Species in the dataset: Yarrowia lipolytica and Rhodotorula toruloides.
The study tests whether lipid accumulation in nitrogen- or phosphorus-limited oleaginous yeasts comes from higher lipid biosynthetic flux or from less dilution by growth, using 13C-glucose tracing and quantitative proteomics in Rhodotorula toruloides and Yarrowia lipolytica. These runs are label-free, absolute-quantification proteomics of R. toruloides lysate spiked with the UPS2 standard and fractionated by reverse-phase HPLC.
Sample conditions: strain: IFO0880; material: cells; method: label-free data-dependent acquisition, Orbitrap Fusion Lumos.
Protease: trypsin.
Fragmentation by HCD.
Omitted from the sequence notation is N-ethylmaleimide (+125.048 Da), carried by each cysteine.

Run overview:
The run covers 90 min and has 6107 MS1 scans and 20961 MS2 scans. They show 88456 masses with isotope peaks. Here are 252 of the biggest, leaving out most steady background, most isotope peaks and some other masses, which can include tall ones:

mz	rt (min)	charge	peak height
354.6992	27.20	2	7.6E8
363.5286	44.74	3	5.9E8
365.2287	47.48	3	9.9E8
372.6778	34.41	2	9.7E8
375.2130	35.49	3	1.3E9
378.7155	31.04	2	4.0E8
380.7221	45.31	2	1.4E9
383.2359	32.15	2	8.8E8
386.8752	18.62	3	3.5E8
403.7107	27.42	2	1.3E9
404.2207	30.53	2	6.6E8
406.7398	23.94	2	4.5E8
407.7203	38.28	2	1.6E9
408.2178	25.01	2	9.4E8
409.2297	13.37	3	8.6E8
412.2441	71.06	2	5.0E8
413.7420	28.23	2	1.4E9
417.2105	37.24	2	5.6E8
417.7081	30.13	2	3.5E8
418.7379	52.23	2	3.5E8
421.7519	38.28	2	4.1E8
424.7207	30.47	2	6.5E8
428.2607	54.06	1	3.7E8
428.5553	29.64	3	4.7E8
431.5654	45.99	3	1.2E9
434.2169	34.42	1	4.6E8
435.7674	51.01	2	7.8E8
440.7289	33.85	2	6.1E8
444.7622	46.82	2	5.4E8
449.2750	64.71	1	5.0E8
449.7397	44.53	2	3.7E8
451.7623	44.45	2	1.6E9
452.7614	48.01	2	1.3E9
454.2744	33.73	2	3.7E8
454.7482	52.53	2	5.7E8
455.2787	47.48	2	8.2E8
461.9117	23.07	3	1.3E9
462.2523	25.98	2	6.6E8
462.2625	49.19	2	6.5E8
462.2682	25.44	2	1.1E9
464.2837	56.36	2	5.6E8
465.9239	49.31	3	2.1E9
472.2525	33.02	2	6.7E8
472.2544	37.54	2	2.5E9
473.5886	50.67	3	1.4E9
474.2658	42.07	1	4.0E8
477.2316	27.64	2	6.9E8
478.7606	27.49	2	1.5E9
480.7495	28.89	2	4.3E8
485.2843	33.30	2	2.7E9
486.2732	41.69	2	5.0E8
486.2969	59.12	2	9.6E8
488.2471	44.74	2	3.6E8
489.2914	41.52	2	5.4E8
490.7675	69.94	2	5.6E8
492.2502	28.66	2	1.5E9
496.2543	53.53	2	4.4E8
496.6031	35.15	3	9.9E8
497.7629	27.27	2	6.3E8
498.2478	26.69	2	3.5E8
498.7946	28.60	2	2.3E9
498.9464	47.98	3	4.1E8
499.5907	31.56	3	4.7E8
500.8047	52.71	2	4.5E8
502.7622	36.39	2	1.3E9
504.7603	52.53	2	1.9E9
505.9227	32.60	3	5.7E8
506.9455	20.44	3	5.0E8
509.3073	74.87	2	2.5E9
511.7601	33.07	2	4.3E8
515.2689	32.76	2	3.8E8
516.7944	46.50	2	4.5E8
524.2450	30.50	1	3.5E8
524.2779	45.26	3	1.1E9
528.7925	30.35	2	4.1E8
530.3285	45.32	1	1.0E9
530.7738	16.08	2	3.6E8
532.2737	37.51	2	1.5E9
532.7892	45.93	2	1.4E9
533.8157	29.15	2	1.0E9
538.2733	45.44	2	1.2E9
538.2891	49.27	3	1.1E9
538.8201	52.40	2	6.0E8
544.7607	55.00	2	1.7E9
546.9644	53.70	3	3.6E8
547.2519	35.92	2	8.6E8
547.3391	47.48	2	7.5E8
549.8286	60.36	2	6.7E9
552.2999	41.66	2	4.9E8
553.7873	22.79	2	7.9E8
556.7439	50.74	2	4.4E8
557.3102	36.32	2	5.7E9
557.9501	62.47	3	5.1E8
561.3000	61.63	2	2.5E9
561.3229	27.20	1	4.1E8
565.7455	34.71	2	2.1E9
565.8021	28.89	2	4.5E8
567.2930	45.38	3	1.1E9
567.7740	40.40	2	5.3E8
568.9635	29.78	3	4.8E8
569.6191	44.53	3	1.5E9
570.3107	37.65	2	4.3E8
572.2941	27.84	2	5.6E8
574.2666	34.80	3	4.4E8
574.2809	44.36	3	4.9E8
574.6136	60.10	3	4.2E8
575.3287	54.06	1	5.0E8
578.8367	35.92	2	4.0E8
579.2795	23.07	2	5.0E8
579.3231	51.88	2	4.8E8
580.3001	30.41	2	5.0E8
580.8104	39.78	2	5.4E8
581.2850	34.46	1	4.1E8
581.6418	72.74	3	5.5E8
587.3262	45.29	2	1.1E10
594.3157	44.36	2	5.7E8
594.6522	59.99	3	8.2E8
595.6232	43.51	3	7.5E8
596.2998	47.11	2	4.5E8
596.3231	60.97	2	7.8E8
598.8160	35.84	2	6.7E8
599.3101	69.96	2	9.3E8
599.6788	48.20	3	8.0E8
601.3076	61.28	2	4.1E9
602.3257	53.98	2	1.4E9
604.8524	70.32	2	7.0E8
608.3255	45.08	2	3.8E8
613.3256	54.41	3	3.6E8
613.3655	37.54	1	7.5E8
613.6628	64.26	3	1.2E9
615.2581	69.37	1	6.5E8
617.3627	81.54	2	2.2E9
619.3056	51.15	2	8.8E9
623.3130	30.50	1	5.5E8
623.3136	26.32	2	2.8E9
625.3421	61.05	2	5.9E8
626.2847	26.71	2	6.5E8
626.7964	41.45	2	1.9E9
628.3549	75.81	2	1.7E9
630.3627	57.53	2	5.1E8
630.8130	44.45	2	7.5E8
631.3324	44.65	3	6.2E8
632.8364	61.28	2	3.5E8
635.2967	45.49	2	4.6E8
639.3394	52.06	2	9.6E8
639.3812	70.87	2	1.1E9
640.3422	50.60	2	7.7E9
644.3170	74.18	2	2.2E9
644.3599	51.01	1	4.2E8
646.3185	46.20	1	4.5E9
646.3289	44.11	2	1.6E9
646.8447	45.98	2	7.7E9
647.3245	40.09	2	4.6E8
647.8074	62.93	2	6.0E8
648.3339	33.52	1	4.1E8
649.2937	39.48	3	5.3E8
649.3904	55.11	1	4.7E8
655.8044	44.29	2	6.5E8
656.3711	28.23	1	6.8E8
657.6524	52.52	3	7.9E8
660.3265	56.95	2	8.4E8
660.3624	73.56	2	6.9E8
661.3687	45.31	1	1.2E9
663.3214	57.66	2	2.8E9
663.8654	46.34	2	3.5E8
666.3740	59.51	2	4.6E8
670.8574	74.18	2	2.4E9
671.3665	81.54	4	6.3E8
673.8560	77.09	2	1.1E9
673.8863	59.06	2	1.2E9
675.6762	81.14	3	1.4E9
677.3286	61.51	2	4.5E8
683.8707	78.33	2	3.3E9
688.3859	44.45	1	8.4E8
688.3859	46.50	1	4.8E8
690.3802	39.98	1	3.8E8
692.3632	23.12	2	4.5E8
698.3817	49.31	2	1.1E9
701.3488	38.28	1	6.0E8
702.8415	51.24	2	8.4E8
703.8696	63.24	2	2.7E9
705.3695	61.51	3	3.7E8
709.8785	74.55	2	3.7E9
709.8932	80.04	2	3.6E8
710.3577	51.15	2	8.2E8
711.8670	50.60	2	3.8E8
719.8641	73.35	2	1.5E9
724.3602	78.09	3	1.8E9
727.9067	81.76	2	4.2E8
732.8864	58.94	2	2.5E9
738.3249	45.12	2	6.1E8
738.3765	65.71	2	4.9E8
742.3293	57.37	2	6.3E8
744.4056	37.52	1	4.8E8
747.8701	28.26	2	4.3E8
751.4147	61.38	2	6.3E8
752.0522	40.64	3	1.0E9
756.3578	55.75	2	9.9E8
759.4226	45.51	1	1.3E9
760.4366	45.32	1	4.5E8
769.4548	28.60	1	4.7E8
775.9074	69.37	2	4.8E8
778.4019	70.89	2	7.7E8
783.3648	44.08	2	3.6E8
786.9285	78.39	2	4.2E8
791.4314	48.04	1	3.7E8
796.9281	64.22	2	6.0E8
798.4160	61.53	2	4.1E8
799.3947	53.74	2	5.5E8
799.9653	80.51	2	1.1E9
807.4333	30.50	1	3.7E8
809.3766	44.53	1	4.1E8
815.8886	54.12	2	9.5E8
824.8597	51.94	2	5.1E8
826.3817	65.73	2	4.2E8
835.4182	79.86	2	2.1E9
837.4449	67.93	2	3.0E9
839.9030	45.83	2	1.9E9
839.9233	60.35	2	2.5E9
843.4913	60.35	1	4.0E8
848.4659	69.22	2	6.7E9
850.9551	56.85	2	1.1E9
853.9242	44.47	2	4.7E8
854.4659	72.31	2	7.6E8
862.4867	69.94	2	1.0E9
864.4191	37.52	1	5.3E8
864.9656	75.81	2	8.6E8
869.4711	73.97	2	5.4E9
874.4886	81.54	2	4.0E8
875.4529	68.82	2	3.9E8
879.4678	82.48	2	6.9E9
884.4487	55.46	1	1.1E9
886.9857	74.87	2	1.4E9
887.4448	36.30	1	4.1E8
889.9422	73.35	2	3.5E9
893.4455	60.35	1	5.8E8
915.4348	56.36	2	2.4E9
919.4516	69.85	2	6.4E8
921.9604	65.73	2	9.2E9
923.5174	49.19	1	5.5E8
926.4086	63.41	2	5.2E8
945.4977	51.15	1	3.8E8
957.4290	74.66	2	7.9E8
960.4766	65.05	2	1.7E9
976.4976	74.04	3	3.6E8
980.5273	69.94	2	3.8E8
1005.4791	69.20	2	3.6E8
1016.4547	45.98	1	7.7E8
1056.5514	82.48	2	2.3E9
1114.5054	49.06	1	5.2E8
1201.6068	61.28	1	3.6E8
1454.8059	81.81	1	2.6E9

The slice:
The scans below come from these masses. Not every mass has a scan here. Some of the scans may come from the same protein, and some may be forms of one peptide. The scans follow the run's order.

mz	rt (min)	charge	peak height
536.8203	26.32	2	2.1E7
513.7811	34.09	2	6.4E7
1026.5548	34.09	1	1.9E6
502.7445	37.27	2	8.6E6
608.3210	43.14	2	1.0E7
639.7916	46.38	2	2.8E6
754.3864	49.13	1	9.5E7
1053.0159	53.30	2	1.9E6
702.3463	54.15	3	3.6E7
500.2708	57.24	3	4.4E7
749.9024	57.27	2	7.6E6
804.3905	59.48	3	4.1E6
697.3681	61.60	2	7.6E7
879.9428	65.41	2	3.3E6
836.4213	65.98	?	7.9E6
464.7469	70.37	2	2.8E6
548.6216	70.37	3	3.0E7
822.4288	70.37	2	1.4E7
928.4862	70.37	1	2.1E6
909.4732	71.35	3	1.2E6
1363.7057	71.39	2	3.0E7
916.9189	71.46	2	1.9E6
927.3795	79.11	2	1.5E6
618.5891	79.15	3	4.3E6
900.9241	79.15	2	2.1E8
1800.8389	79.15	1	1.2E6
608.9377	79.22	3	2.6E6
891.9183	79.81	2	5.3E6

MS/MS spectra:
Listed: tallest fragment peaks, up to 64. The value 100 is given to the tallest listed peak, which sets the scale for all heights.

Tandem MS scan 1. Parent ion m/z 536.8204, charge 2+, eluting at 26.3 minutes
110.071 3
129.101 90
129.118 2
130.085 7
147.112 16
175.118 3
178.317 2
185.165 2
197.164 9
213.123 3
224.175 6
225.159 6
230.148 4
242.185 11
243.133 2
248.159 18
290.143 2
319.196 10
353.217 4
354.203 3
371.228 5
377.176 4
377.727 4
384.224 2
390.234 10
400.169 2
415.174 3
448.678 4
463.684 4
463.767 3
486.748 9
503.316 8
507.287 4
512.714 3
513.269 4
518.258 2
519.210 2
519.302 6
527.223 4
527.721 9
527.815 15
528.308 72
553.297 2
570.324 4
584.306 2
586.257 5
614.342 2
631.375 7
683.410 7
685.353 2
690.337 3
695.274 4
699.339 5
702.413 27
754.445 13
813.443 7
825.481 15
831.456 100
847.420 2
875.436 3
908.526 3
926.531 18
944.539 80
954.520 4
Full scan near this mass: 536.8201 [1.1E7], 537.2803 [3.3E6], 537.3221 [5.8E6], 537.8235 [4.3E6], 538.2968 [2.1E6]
Possible sequences:
1. KLEAQLAATK (confidence 0.99)
Protein: Monopolin complex subunit Csm1/Pcs1 C-terminal domain-containing protein (AAT19DRAFT_15743, A0A2T0A4T9)
Fragment annotation: y1-H2O = 129.101; y1-NH3 = 130.085; y1 = 147.112; b2-H2O = 224.175; b2-NH3 = 225.159; y2-H2O = 230.148; b2 = 242.185; internal LE = 243.133; y2 = 248.159; y3 = 319.196; b3-H2O = 353.217; b3-NH3 = 354.203; b3 = 371.228; b7++ = 377.727; internal AQLA = 384.224; y4 = 390.234; b9++ = 463.767; y5 = 503.316; p-H2O++ = 527.815; p-NH3++ = 528.308; b5-NH3 = 553.297; b5 = 570.324; y6 = 631.375; b6 = 683.410; y7 = 702.413; b7 = 754.445; y8-H2O = 813.443; b8 = 825.481; y8 = 831.456; b9-H2O = 908.526; b9 = 926.531; y9 = 944.539

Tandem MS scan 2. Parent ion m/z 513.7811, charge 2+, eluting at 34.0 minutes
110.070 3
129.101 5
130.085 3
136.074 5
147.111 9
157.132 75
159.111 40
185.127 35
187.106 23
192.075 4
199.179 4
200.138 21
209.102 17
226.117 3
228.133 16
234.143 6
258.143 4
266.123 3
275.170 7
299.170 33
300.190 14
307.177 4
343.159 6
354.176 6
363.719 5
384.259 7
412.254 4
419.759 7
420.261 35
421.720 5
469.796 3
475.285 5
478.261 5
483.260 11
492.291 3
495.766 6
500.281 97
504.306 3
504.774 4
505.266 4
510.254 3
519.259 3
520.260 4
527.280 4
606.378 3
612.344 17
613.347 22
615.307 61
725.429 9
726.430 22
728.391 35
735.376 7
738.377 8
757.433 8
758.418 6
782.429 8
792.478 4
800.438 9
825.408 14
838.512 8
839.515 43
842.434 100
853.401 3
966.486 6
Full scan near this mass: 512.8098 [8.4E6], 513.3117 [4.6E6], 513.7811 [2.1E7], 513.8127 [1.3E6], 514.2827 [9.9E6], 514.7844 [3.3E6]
Possible sequences:
1. ALNIDPQQK (confidence 0.99)
Protein: asparagine synthase (glutamine-hydrolyzing) (AAT19DRAFT_15137, A0A2T0A6F3)
Fragment annotation: y1-H2O = 129.101; y1-NH3 = 130.085; y1 = 147.111; a2 = 157.132; b2 = 185.127; internal LN-CO = 200.138; internal PQ = 226.117; internal LN = 228.133; y2-NH3 = 258.143; y2 = 275.170; b3 = 299.170; internal NID = 343.159; internal PQQ = 354.176; a4 = 384.259; b4 = 412.254; y7++ = 421.720; y8++ = 478.261; y4 = 500.281; p-H2O++ = 504.774; p-NH3++ = 505.266; b5-NH3 = 510.254; b5 = 527.280; y5 = 615.307; y6 = 728.391; y7-NH3 = 825.408; y7 = 842.434

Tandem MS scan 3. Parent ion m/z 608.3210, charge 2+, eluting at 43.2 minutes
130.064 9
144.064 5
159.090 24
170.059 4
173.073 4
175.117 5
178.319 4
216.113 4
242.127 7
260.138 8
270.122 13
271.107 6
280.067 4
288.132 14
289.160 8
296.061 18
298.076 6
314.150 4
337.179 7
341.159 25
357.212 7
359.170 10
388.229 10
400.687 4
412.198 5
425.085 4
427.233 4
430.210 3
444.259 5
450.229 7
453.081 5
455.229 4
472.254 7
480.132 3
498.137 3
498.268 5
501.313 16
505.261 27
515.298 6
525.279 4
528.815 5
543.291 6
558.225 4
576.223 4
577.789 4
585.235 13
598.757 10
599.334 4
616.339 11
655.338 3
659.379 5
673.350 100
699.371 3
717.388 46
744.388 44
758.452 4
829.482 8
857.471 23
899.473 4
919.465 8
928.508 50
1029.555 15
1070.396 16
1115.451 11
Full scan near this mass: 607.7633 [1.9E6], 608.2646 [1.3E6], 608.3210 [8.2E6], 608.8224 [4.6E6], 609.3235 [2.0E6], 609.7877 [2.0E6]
Possible sequences:
1. WTALAPAPSSSK (confidence 0.99)
Protein: DNA primase (FGENESH: predicted gene_18.57, A0A0K3CSN8)
Fragment annotation: W immonium = 159.090; a2 = 260.138; b2-H2O = 270.122; b2 = 288.132; y7++ = 337.179; b3-H2O = 341.159; internal TALA = 357.212; b3 = 359.170; a4 = 444.259; b4 = 472.254; y5 = 505.261; a5 = 515.298; b5-H2O = 525.279; b5 = 543.291; y7-H2O = 655.338; y7 = 673.350; y8 = 744.388; y9 = 857.471; y10 = 928.508; y11 = 1029.555

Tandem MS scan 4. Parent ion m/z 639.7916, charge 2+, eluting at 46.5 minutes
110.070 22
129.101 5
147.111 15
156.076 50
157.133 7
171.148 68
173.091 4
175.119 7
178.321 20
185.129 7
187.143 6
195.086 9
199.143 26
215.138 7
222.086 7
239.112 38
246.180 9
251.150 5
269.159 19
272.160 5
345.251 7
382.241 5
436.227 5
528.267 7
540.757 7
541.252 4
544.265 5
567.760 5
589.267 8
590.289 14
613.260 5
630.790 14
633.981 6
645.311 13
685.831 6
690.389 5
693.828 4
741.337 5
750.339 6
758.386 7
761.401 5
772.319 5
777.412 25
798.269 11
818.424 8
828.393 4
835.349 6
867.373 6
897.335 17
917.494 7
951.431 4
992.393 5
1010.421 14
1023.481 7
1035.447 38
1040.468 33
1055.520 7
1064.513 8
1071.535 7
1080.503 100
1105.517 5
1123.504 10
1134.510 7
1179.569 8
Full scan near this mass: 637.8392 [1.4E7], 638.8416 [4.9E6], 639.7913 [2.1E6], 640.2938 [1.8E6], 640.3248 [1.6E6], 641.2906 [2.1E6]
Possible sequences:
1. THSDCEVILH (confidence 0.99)
Protein: asparagine synthase (glutamine-hydrolyzing) (AAT19DRAFT_15137, A0A2T0A6F3)
Fragment annotation: H immonium = 110.070; y1 = 156.076; b2 = 239.112; y2-H2O = 251.150; y2 = 269.159; y3 = 382.241; y9++ = 589.267; p-H2O++ = 630.790; b6 = 798.269; b7 = 897.335; b8 = 1010.421; y8 = 1040.468; b9 = 1123.504

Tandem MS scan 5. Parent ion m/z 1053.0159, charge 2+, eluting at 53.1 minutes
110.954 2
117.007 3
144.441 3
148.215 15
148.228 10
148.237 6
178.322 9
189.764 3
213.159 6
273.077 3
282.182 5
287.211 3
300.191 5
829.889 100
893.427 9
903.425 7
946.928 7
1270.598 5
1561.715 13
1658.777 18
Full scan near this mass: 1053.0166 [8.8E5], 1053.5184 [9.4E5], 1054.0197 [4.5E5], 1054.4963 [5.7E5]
Possible sequences:
1. VISFPPGHVYDSATQETTR (confidence 0.90)
Protein: asparagine synthase (glutamine-hydrolyzing) (AAT19DRAFT_15137, A0A2T0A6F3)
Fragment annotation: b2 = 213.159; b3-H2O = 282.182; b3 = 300.191; y15++ = 829.889; y8 = 893.427; y16++ = 903.425; y17++ = 946.928; y11 = 1270.598; y14 = 1561.715; y15 = 1658.777

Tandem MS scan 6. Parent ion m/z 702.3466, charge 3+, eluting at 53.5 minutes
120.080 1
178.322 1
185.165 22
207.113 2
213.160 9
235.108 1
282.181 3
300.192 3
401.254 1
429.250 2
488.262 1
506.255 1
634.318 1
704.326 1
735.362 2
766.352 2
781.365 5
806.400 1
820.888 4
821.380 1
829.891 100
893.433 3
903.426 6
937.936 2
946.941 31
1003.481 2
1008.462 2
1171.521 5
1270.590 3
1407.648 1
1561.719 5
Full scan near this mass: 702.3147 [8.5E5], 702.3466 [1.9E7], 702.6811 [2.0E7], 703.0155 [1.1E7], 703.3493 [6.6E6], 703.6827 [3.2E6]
The same neutral mass as scan 5, at another charge and at about the same time. Shared peaks include that scan's b2, b3, y8, y11, y14, y15++, y16++ and y17++.
Possible sequences:
1. VISFPPGHVYDSATQETTR (confidence 0.99)
Protein: asparagine synthase (glutamine-hydrolyzing) (AAT19DRAFT_15137, A0A2T0A6F3)
Fragment annotation: F immonium = 120.080; a2 = 185.165; internal SF-CO = 207.113; b2 = 213.160; internal SF = 235.108; b3-H2O = 282.181; b3 = 300.192; b4-H2O = 429.250; internal PPGHV = 488.262; y4 = 506.255; y5 = 634.318; y12++ = 704.326; y6 = 735.362; y14++ = 781.365; y7 = 806.400; y15-H2O++ = 820.888; y15-NH3++ = 821.380; y15++ = 829.891; y8 = 893.433; y16++ = 903.426; y17-H2O++ = 937.936; y17++ = 946.941; y18++ = 1003.481; y9 = 1008.462; y10 = 1171.521; y11 = 1270.590; y12 = 1407.648; y14 = 1561.719

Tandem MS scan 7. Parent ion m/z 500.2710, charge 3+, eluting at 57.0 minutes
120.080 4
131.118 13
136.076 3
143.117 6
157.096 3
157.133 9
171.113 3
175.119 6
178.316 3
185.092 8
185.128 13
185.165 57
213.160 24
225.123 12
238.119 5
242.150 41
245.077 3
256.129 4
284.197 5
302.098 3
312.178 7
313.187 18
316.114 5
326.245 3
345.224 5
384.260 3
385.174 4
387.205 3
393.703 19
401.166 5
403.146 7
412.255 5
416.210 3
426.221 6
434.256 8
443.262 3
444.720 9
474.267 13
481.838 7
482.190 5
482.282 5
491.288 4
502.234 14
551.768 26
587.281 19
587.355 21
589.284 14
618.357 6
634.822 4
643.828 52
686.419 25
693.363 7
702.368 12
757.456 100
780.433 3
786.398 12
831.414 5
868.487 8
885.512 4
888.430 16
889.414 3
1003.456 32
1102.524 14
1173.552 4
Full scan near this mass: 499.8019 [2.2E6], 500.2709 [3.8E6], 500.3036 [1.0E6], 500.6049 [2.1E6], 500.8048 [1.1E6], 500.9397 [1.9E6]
Possible sequences:
1. LVLAVN[Deamidated]GEIYNHR (confidence 0.99)
Protein: asparagine synthase (glutamine-hydrolyzing) (AAT19DRAFT_15137, A0A2T0A6F3)
Fragment annotation: Y immonium = 136.076; internal AV-CO = 143.117; internal LA-CO = 157.133; internal AV = 171.113; y1 = 175.119; internal LA = 185.128; a2 = 185.165; b2 = 213.160; internal VLA = 284.197; internal N[Deamidated]GE = 302.098; y2 = 312.178; b3 = 326.245; internal VN[Deamidated]GE = 401.166; y6++ = 416.210; y3 = 426.221; y7++ = 444.720; y8++ = 502.234; y9++ = 551.768; y10++ = 587.281; y4 = 589.284; y11-H2O++ = 634.822; y11++ = 643.828; y12++ = 693.363; y5 = 702.368; y6 = 831.414; y7 = 888.430; y8 = 1003.456; y9 = 1102.524

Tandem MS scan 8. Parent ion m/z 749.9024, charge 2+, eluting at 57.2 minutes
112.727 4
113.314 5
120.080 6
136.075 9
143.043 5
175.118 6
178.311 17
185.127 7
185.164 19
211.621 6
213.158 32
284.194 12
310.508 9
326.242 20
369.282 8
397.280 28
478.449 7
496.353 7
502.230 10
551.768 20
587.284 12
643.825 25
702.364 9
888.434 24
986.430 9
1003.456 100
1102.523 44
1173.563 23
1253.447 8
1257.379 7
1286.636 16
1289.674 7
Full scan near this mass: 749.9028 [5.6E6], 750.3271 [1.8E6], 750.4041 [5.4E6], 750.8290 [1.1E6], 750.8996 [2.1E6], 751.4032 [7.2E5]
The same neutral mass as scan 7, at another charge and at about the same time. The peaks in common include that scan's y5, y7, y8, y8++, y9, y9++, y10++ and y11++.
Possible sequences:
1. LVLAVN[Deamidated]GEIYNHR (confidence 0.98)
Protein: asparagine synthase (glutamine-hydrolyzing) (AAT19DRAFT_15137, A0A2T0A6F3)
Fragment annotation: Y immonium = 136.075; y1 = 175.118; internal LA = 185.127; a2 = 185.164; b2 = 213.158; internal VLA = 284.194; b3 = 326.242; a4 = 369.282; b4 = 397.280; b5 = 496.353; y8++ = 502.230; y9++ = 551.768; y10++ = 587.284; y11++ = 643.825; y5 = 702.364; y7 = 888.434; y8-NH3 = 986.430; y8 = 1003.456; y9 = 1102.523; y10 = 1173.563; y11 = 1286.636

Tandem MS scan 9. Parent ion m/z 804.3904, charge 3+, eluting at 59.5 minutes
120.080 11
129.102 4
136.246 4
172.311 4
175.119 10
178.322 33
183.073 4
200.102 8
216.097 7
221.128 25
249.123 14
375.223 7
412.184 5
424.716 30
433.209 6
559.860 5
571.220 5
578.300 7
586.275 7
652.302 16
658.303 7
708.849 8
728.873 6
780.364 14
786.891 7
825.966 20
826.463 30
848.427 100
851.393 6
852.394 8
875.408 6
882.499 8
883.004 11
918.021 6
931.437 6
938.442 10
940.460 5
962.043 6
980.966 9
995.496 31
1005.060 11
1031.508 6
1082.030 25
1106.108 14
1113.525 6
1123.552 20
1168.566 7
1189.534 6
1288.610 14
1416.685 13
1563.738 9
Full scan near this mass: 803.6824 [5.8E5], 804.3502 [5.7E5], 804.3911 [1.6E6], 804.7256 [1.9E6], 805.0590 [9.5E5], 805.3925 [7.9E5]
Possible sequences:
1. TFTTVGDHQTTVQFPVYQGER (confidence 0.99)
Protein: non-chaperonin molecular chaperone ATPase (YALI1_A00102g, A0A1D8N359, Yarrowia lipolytica)
Fragment annotation: F immonium = 120.080; y1 = 175.119; a2 = 221.128; b2 = 249.123; y7++ = 424.716; b4-H2O = 433.209; b11-H2O++ = 586.275; y5 = 652.302; b13++ = 708.849; y7 = 848.427; y16++ = 931.437; y17++ = 980.966; y8 = 995.496; y18++ = 1031.508; y19++ = 1082.030; y9 = 1123.552; b11 = 1189.534; b12 = 1288.610; b13 = 1416.685; b14 = 1563.738

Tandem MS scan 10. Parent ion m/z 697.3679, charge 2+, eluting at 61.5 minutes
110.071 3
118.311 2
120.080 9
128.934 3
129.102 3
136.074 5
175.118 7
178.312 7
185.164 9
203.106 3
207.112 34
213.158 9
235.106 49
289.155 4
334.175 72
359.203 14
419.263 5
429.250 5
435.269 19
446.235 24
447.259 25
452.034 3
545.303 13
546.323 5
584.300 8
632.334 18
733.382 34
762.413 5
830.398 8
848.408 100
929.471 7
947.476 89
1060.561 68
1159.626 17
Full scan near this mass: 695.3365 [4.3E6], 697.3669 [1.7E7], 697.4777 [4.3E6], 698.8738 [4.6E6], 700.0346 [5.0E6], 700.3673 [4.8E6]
Possible sequences:
1. SFVLVDTSVSPSR (confidence 0.99)
Protein: asparagine synthase (glutamine-hydrolyzing) (AAT19DRAFT_15137, A0A2T0A6F3)
Fragment annotation: F immonium = 120.080; y1 = 175.118; internal VL-CO = 185.164; a2 = 207.112; internal VL = 213.158; b2 = 235.106; b3 = 334.175; y3 = 359.203; a4 = 419.263; b4-H2O = 429.250; y4 = 446.235; b4 = 447.259; y5 = 545.303; b5 = 546.323; y6 = 632.334; y7 = 733.382; y8-H2O = 830.398; y8 = 848.408; y9-H2O = 929.471; y9 = 947.476; y10 = 1060.561; y11 = 1159.626

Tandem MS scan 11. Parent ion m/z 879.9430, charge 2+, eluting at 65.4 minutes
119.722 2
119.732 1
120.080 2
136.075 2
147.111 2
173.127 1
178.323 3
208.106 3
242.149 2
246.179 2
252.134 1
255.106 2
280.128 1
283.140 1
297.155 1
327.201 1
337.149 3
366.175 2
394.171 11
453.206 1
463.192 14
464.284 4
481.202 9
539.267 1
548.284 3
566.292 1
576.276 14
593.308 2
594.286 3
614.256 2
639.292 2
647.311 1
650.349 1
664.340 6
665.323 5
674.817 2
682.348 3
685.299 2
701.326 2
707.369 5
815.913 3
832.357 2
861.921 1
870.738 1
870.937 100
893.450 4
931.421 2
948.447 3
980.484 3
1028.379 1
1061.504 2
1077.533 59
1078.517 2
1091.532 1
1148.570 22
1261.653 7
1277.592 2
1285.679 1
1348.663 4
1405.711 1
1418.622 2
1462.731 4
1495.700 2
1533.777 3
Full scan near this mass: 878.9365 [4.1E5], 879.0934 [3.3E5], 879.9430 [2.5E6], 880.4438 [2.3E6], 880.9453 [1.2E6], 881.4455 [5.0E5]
Possible sequences:
1. QPAGGSLAPSWGGEAFVK (confidence 0.99)
Protein: GTPase-activating protein gyp7 (FGENESH: predicted gene_3.215, A0A0K3CAK5)
Fragment annotation: F immonium = 120.080; y1 = 147.111; b2-H2O = 208.106; y2 = 246.179; b3-NH3 = 280.128; internal PAGG = 283.140; b3 = 297.155; b4-NH3 = 337.149; b5-NH3 = 394.171; y4 = 464.284; b6-NH3 = 481.202; y10++ = 539.267; b7-H2O = 593.308; b7-NH3 = 594.286; internal PSWGGE = 614.256; y6 = 650.349; b8-H2O = 664.340; b8-NH3 = 665.323; b8 = 682.348; y7 = 707.369; y17++ = 815.913; p-H2O++ = 870.937; y8 = 893.450; y9 = 980.484; y10 = 1077.533; b12-H2O = 1091.532; y11 = 1148.570; y12 = 1261.653; b14-H2O = 1277.592; y14 = 1405.711; y15 = 1462.731; b16-H2O = 1495.700; y16 = 1533.777

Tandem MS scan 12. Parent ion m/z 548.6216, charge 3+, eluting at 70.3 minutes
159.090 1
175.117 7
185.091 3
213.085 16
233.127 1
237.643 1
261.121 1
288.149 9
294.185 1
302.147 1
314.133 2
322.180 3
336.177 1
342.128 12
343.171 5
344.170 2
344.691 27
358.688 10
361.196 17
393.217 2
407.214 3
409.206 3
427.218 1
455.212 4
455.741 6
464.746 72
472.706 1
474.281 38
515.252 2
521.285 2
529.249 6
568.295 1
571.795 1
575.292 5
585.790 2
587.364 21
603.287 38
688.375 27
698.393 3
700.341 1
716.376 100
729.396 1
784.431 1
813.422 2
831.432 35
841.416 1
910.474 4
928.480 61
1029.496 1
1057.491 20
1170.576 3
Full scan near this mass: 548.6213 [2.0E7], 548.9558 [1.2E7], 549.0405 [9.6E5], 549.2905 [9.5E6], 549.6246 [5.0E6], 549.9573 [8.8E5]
Possible sequences:
1. GERPYLPDEILWR (confidence 0.99)
Protein: asparagine synthase (glutamine-hydrolyzing) (AAT19DRAFT_15137, A0A2T0A6F3)
Fragment annotation: W immonium = 159.090; y1 = 175.117; internal PD-CO = 185.091; internal PD = 213.085; internal PY-CO = 233.127; y3++ = 237.643; internal PY = 261.121; y4++ = 294.185; b5++ = 302.147; internal PDE = 342.128; b3 = 343.171; y2-NH3 = 344.170; b6++ = 358.688; y2 = 361.196; b7++ = 407.214; internal LPDE = 455.212; y7-H2O++ = 455.741; y7++ = 464.746; y3 = 474.281; y8++ = 521.285; b9++ = 529.249; internal PDEIL = 568.295; a5 = 575.292; b10++ = 585.790; y4 = 587.364; b5 = 603.287; a6 = 688.375; y5-H2O = 698.393; b6 = 716.376; y11++ = 729.396; b7 = 813.422; y6 = 831.432; y7-H2O = 910.474; y7 = 928.480; a9 = 1029.496; b9 = 1057.491; b10 = 1170.576

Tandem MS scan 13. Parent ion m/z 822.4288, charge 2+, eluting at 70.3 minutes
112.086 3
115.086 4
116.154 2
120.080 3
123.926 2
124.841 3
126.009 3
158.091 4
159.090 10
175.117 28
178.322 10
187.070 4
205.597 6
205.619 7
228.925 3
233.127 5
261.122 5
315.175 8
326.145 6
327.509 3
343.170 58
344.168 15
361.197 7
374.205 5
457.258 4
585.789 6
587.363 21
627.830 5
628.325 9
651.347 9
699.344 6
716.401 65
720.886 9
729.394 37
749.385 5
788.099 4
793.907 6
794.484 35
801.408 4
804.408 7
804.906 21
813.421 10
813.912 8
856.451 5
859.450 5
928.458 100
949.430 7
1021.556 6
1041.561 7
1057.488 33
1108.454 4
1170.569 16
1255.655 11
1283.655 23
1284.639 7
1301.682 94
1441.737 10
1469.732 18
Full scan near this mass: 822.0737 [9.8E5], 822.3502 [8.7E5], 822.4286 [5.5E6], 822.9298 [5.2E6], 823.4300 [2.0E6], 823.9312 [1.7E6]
The same neutral mass as scan 12, in a different charge state and at about the same time. Recurring here: scan 12's b7, b9, b10, b10++, y1, y2, y4 and y11++.
Possible sequences:
1. GERPYLPDEILWR (confidence 0.99)
Protein: asparagine synthase (glutamine-hydrolyzing) (AAT19DRAFT_15137, A0A2T0A6F3)
Fragment annotation: R-NH3 immonium = 112.086; y1-NH3 = 158.091; W immonium = 159.090; y1 = 175.117; b2 = 187.070; internal PY-CO = 233.127; internal PY = 261.122; a3 = 315.175; b3-NH3 = 326.145; b3 = 343.170; y2-NH3 = 344.168; y2 = 361.197; internal PYL = 374.205; y3-NH3 = 457.258; b10++ = 585.789; y4 = 587.363; y10++ = 651.347; b6-NH3 = 699.344; y5 = 716.401; y11-NH3++ = 720.886; y11++ = 729.394; y12++ = 793.907; b7 = 813.421; p-NH3++ = 813.912; y8 = 1041.561; b9 = 1057.488; b10 = 1170.569; a11 = 1255.655; b11 = 1283.655; y10 = 1301.682; a12 = 1441.737; b12 = 1469.732

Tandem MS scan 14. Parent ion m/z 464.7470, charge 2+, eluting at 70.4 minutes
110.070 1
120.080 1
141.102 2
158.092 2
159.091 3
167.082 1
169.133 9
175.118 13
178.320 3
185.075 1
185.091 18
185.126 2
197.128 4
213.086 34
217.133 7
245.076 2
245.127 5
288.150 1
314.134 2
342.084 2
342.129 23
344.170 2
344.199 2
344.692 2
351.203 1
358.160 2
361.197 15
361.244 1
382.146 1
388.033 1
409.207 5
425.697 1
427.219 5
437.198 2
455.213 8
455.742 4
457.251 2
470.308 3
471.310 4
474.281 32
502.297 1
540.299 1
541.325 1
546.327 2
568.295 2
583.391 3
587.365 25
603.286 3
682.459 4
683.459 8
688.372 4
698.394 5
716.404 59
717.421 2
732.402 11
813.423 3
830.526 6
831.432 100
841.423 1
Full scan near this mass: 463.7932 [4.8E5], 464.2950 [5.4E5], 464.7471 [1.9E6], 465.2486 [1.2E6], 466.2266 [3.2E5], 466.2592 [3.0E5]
Against scan 12, the neutral mass is about 715.36 Da lighter. The two peak together, so the shorter may have broken off the longer in the ion source. Shared peaks include scan 12's y1, y2, y3, y4 and y6. Moved by the same mass: that scan's b9 to 342.129 (b3 here), b10 to 455.213 (b4 here).
Possible sequences:
1. PDEILWR (confidence 0.99)
Protein: asparagine synthase (glutamine-hydrolyzing) (AAT19DRAFT_15137, A0A2T0A6F3)
Fragment annotation: y1-NH3 = 158.092; W immonium = 159.091; y1 = 175.118; a2 = 185.091; b2 = 213.086; internal DE = 245.076; a3 = 314.134; b3 = 342.129; y2-NH3 = 344.170; internal DEI = 358.160; y2 = 361.197; a4 = 427.219; b4-H2O = 437.198; b4 = 455.213; p-H2O++ = 455.742; y3-NH3 = 457.251; y3 = 474.281; a5 = 540.299; b5 = 568.295; y4 = 587.365; y5-H2O = 698.394; y5 = 716.404; y6-H2O = 813.423; y6 = 831.432

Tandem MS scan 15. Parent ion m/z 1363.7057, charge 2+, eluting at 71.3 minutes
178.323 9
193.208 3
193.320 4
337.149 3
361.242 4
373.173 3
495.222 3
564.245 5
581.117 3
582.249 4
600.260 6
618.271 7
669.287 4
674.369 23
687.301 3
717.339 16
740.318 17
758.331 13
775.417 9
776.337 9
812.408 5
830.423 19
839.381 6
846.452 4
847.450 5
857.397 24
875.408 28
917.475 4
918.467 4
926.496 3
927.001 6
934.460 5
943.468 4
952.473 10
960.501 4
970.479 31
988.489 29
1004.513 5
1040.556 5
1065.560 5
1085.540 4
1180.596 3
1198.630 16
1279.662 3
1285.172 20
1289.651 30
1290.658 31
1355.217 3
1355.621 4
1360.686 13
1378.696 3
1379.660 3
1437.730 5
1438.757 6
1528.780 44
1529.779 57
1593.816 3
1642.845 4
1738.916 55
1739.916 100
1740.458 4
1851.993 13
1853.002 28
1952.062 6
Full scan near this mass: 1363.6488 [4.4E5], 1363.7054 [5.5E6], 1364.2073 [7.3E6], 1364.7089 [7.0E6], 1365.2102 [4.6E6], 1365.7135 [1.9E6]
Possible sequences:
1. SAPSTSSSAVLPLPAAPSTSAATPTDTLK (confidence 0.90)
Protein: Monopolin complex subunit Csm1/Pcs1 C-terminal domain-containing protein (AAT19DRAFT_15743, A0A2T0A4T9)
Fragment annotation: y3 = 361.242; internal PSTS = 373.173; b7-H2O = 600.260; b7 = 618.271; y6 = 674.369; b9-H2O = 758.331; y7 = 775.417; b9 = 776.337; y8 = 846.452; b10-H2O = 857.397; b10 = 875.408; y19++ = 926.496; y19++ isotope = 927.001; a11 = 960.501; b11-H2O = 970.479; b11 = 988.489; y10 = 1004.513; b12 = 1085.540; b13 = 1198.630; y13 = 1289.651; y13 isotope = 1290.658; y14 = 1360.686; y16 = 1528.780; y16 isotope = 1529.779; y18 = 1738.916; y18 isotope = 1739.916; y19 = 1851.993; y19 isotope = 1853.002

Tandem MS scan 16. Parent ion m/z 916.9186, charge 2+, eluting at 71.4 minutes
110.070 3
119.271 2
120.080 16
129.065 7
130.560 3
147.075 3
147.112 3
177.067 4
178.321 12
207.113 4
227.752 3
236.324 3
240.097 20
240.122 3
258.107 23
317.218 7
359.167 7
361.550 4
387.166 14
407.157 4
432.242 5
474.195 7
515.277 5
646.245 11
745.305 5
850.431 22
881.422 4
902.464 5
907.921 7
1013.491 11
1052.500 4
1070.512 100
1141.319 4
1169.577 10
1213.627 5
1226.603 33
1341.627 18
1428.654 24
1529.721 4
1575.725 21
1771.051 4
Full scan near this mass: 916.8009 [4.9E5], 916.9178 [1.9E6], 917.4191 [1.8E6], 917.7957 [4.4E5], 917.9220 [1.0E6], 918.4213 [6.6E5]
Possible sequences:
1. EQFSDGVGYSW[Dioxidation]IDGLK (confidence 0.85)
Protein: asparagine synthase (glutamine-hydrolyzing) (AAT19DRAFT_15137, A0A2T0A6F3)
Fragment annotation: F immonium = 120.080; y1 = 147.112; b2-H2O = 240.097; b2 = 258.107; y3 = 317.218; b3-H2O = 387.166; internal FSDG = 407.157; y4 = 432.242; b4-H2O = 474.195; b6-H2O = 646.245; b7-H2O = 745.305; y7 = 850.431; p-H2O++ = 907.921; y8 = 1013.491; y9-H2O = 1052.500; y9 = 1070.512; y10 = 1169.577; y11 = 1226.603; y12 = 1341.627; y13 = 1428.654; y14 = 1575.725

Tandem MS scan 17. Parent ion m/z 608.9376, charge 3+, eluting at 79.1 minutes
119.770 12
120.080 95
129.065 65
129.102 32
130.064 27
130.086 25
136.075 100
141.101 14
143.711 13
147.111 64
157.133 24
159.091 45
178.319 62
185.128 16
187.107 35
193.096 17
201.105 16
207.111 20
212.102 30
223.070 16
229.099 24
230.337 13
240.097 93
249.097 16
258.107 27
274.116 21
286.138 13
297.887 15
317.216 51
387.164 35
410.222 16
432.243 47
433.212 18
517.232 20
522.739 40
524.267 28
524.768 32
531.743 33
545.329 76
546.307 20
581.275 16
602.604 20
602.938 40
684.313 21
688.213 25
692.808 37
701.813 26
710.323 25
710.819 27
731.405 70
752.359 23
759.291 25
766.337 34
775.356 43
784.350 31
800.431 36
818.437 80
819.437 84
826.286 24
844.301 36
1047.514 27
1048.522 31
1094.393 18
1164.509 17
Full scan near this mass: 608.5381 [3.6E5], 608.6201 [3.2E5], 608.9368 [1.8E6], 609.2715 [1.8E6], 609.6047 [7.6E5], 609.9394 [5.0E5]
Against scan 16, this peptide measures about 8.03 Da lighter. The peaks in common include that scan's b2, y1, y3 and y4.
Possible sequences:
1. EQFSDGVGYSWIDGLK + an aluminium ion in place of three protons (+23.958 Da) (site open) (confidence 0.90)
Protein: asparagine synthase (glutamine-hydrolyzing) (AAT19DRAFT_15137, A0A2T0A6F3)
Fragment annotation: F immonium = 120.080; y1-H2O = 129.102; y1-NH3 = 130.086; Y immonium = 136.075; y1 = 147.111; W immonium = 159.091; b2-H2O = 240.097; b2 = 258.107; internal SW = 274.116; internal IDG = 286.138; y3 = 317.216; b3-H2O = 387.164; y4 = 432.243; y5 = 545.329; p-H2O+++ = 602.938; b6 = 688.213; y13-H2O++ = 701.813; y13++ = 710.819; y6 = 731.405; y14++ = 784.350; y7-H2O = 800.431; y7 = 818.437; y7 isotope = 819.437; b8-H2O = 826.286; b8 = 844.301; b10 = 1094.393

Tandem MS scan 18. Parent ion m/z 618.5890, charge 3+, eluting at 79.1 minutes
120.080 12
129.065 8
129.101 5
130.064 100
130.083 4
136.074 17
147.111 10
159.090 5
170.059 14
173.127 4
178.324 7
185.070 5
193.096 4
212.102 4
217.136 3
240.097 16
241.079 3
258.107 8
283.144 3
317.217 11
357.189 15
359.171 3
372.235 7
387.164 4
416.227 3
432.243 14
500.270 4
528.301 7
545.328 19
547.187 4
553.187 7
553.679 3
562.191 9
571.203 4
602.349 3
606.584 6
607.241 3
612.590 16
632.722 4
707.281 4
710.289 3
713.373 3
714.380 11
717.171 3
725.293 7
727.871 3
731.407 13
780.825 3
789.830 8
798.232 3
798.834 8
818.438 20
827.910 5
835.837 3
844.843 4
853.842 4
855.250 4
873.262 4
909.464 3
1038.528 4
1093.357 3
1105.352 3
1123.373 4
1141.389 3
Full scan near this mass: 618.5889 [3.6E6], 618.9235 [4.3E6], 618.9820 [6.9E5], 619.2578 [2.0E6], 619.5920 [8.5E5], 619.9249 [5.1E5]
Relative to scan 16, this peptide measures about 20.92 Da heavier. Shared peaks include that scan's b2, y1, y3 and y4.
Possible sequences:
1. EQFSDGVGYSWIDGLK, carrying an iron(III) ion in place of three protons (+52.911 Da) at an undetermined site (confidence 0.90)
Protein: asparagine synthase (glutamine-hydrolyzing) (AAT19DRAFT_15137, A0A2T0A6F3)
Fragment annotation: F immonium = 120.080; y1-H2O = 129.101; Y immonium = 136.074; y1 = 147.111; W immonium = 159.090; b2-H2O = 240.097; b2-NH3 = 241.079; b2 = 258.107; y3 = 317.217; b3-H2O = 387.164; y4 = 432.243; y5-NH3 = 528.301; y5 = 545.328; p-H2O+++ = 612.590; y6-NH3 = 714.380; b6 = 717.171; y13++ = 725.293; y6 = 731.407; y14-H2O++ = 789.830; b7-H2O = 798.232; y14++ = 798.834; y7 = 818.438; y15-H2O++ = 853.842; b8-H2O = 855.250; b8 = 873.262; y9 = 1038.528; b10-H2O = 1105.352; b10 = 1123.373

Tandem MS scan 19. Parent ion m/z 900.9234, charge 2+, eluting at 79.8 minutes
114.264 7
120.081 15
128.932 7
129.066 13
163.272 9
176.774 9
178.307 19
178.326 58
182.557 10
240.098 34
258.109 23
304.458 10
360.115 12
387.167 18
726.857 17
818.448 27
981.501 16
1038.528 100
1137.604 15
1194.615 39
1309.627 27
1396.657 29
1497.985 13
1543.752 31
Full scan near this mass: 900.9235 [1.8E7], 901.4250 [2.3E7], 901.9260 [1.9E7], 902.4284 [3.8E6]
Relative to scan 16, this peptide measures about 31.99 Da lighter. The peaks in common include scan 16's b2. Moved by the same mass: scan 16's y7 to 818.448, y8 to 981.501, y9 to 1038.528, y10 to 1137.604, y11 to 1194.615.
Possible sequences:
1. EQFSDGVGYSWIDGLK (confidence 0.99)
Protein: asparagine synthase (glutamine-hydrolyzing) (AAT19DRAFT_15137, A0A2T0A6F3)
Fragment annotation: F immonium = 120.081; b2-H2O = 240.098; b2 = 258.109; b3-H2O = 387.167; y7 = 818.448; y8 = 981.501; y9 = 1038.528; y10 = 1137.604; y11 = 1194.615; y12 = 1309.627; y13 = 1396.657; y14 = 1543.752

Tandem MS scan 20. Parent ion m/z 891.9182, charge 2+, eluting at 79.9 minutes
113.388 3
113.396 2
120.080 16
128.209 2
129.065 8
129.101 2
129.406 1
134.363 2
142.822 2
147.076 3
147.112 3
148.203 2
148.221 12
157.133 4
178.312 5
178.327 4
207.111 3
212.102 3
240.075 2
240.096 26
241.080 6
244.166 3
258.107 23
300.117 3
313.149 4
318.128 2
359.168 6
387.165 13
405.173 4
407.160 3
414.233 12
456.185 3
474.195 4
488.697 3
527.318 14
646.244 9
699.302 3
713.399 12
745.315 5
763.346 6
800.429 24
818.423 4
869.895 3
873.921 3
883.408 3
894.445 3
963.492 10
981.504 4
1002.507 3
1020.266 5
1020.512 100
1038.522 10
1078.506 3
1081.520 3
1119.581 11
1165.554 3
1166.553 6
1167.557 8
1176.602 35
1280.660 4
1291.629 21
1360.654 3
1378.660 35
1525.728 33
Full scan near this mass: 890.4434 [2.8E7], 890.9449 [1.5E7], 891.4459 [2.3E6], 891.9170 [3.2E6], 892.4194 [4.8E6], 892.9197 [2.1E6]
Possible sequences: unassigned

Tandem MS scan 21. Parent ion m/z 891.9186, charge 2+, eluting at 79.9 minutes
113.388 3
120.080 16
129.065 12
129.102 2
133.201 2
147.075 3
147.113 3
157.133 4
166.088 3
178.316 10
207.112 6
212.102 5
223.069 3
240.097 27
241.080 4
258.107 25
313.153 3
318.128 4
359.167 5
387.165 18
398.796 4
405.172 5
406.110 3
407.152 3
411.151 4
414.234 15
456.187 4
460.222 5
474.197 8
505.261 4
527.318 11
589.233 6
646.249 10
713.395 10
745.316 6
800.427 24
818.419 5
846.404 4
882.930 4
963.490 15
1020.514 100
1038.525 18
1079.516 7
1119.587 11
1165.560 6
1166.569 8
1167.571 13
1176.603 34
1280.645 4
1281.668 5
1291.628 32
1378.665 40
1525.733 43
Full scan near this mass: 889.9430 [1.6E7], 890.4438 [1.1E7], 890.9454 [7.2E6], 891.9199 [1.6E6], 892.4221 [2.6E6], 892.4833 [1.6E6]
Possible sequences: unknown

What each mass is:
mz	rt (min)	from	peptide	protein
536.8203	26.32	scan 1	KLEAQLAATK	Monopolin complex subunit Csm1/Pcs1 C-terminal domain-containing protein (A0A2T0A4T9)
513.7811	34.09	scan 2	ALNIDPQQK	asparagine synthase (glutamine-hydrolyzing) (A0A2T0A6F3)
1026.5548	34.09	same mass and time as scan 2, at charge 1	ALNIDPQQK	asparagine synthase (glutamine-hydrolyzing) (A0A2T0A6F3)
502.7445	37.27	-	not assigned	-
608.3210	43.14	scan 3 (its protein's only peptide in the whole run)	WTALAPAPSSSK	DNA primase (A0A0K3CSN8) (rests on one peptide)
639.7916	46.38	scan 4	THSDCEVILH	asparagine synthase (glutamine-hydrolyzing) (A0A2T0A6F3)
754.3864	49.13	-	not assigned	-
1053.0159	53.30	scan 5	VISFPPGHVYDSATQETTR	asparagine synthase (glutamine-hydrolyzing) (A0A2T0A6F3)
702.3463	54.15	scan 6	VISFPPGHVYDSATQETTR	asparagine synthase (glutamine-hydrolyzing) (A0A2T0A6F3)
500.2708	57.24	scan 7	LVLAVN[Deamidated]GEIYNHR	asparagine synthase (glutamine-hydrolyzing) (A0A2T0A6F3)
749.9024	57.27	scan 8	LVLAVN[Deamidated]GEIYNHR	asparagine synthase (glutamine-hydrolyzing) (A0A2T0A6F3)
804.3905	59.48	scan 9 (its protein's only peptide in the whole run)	TFTTVGDHQTTVQFPVYQGER	non-chaperonin molecular chaperone ATPase (A0A1D8N359) (rests on one peptide)
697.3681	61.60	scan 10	SFVLVDTSVSPSR	asparagine synthase (glutamine-hydrolyzing) (A0A2T0A6F3)
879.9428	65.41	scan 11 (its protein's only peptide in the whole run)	QPAGGSLAPSWGGEAFVK	GTPase-activating protein gyp7 (A0A0K3CAK5) (rests on one peptide)
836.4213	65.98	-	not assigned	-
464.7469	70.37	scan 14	PDEILWR	asparagine synthase (glutamine-hydrolyzing) (A0A2T0A6F3)
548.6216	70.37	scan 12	GERPYLPDEILWR	asparagine synthase (glutamine-hydrolyzing) (A0A2T0A6F3)
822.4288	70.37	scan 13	GERPYLPDEILWR	asparagine synthase (glutamine-hydrolyzing) (A0A2T0A6F3)
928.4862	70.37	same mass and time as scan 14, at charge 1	PDEILWR	asparagine synthase (glutamine-hydrolyzing) (A0A2T0A6F3)
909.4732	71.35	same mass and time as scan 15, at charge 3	SAPSTSSSAVLPLPAAPSTSAATPTDTLK	Monopolin complex subunit Csm1/Pcs1 C-terminal domain-containing protein (A0A2T0A4T9)
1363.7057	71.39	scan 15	SAPSTSSSAVLPLPAAPSTSAATPTDTLK	Monopolin complex subunit Csm1/Pcs1 C-terminal domain-containing protein (A0A2T0A4T9)
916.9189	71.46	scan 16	EQFSDGVGYSW[Dioxidation]IDGLK	asparagine synthase (glutamine-hydrolyzing) (A0A2T0A6F3)
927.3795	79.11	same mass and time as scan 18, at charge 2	EQFSDGVGYSWIDGLK + an iron(III) ion in place of three protons (+52.911 Da) (site open)	asparagine synthase (glutamine-hydrolyzing) (A0A2T0A6F3)
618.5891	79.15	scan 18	EQFSDGVGYSWIDGLK, carrying an iron(III) ion in place of three protons (+52.911 Da) at an undetermined site	asparagine synthase (glutamine-hydrolyzing) (A0A2T0A6F3)
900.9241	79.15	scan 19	EQFSDGVGYSWIDGLK	asparagine synthase (glutamine-hydrolyzing) (A0A2T0A6F3)
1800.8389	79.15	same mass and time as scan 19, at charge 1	EQFSDGVGYSWIDGLK	asparagine synthase (glutamine-hydrolyzing) (A0A2T0A6F3)
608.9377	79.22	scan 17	EQFSDGVGYSWIDGLK plus an aluminium ion in place of three protons (+23.958 Da), site not determined	asparagine synthase (glutamine-hydrolyzing) (A0A2T0A6F3)
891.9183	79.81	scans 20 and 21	not assigned	-

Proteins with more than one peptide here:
- Scans 1 and 15: 2 peptides of Monopolin complex subunit Csm1/Pcs1 C-terminal domain-containing protein (AAT19DRAFT_15743, A0A2T0A4T9). These scans cover residues 163-172 and 329-357 of its 467 residues.
- Scans 2, 4, 5, 6, 7, 8, 10, 12, 13, 14, 16, 17, 18 and 19: 8 peptides of asparagine synthase (glutamine-hydrolyzing) (AAT19DRAFT_15137, A0A2T0A6F3). These scans cover residues 71-83, 97-106, 124-136, 177-195, 451-459, 492-504 and 507-522 of its 605 residues.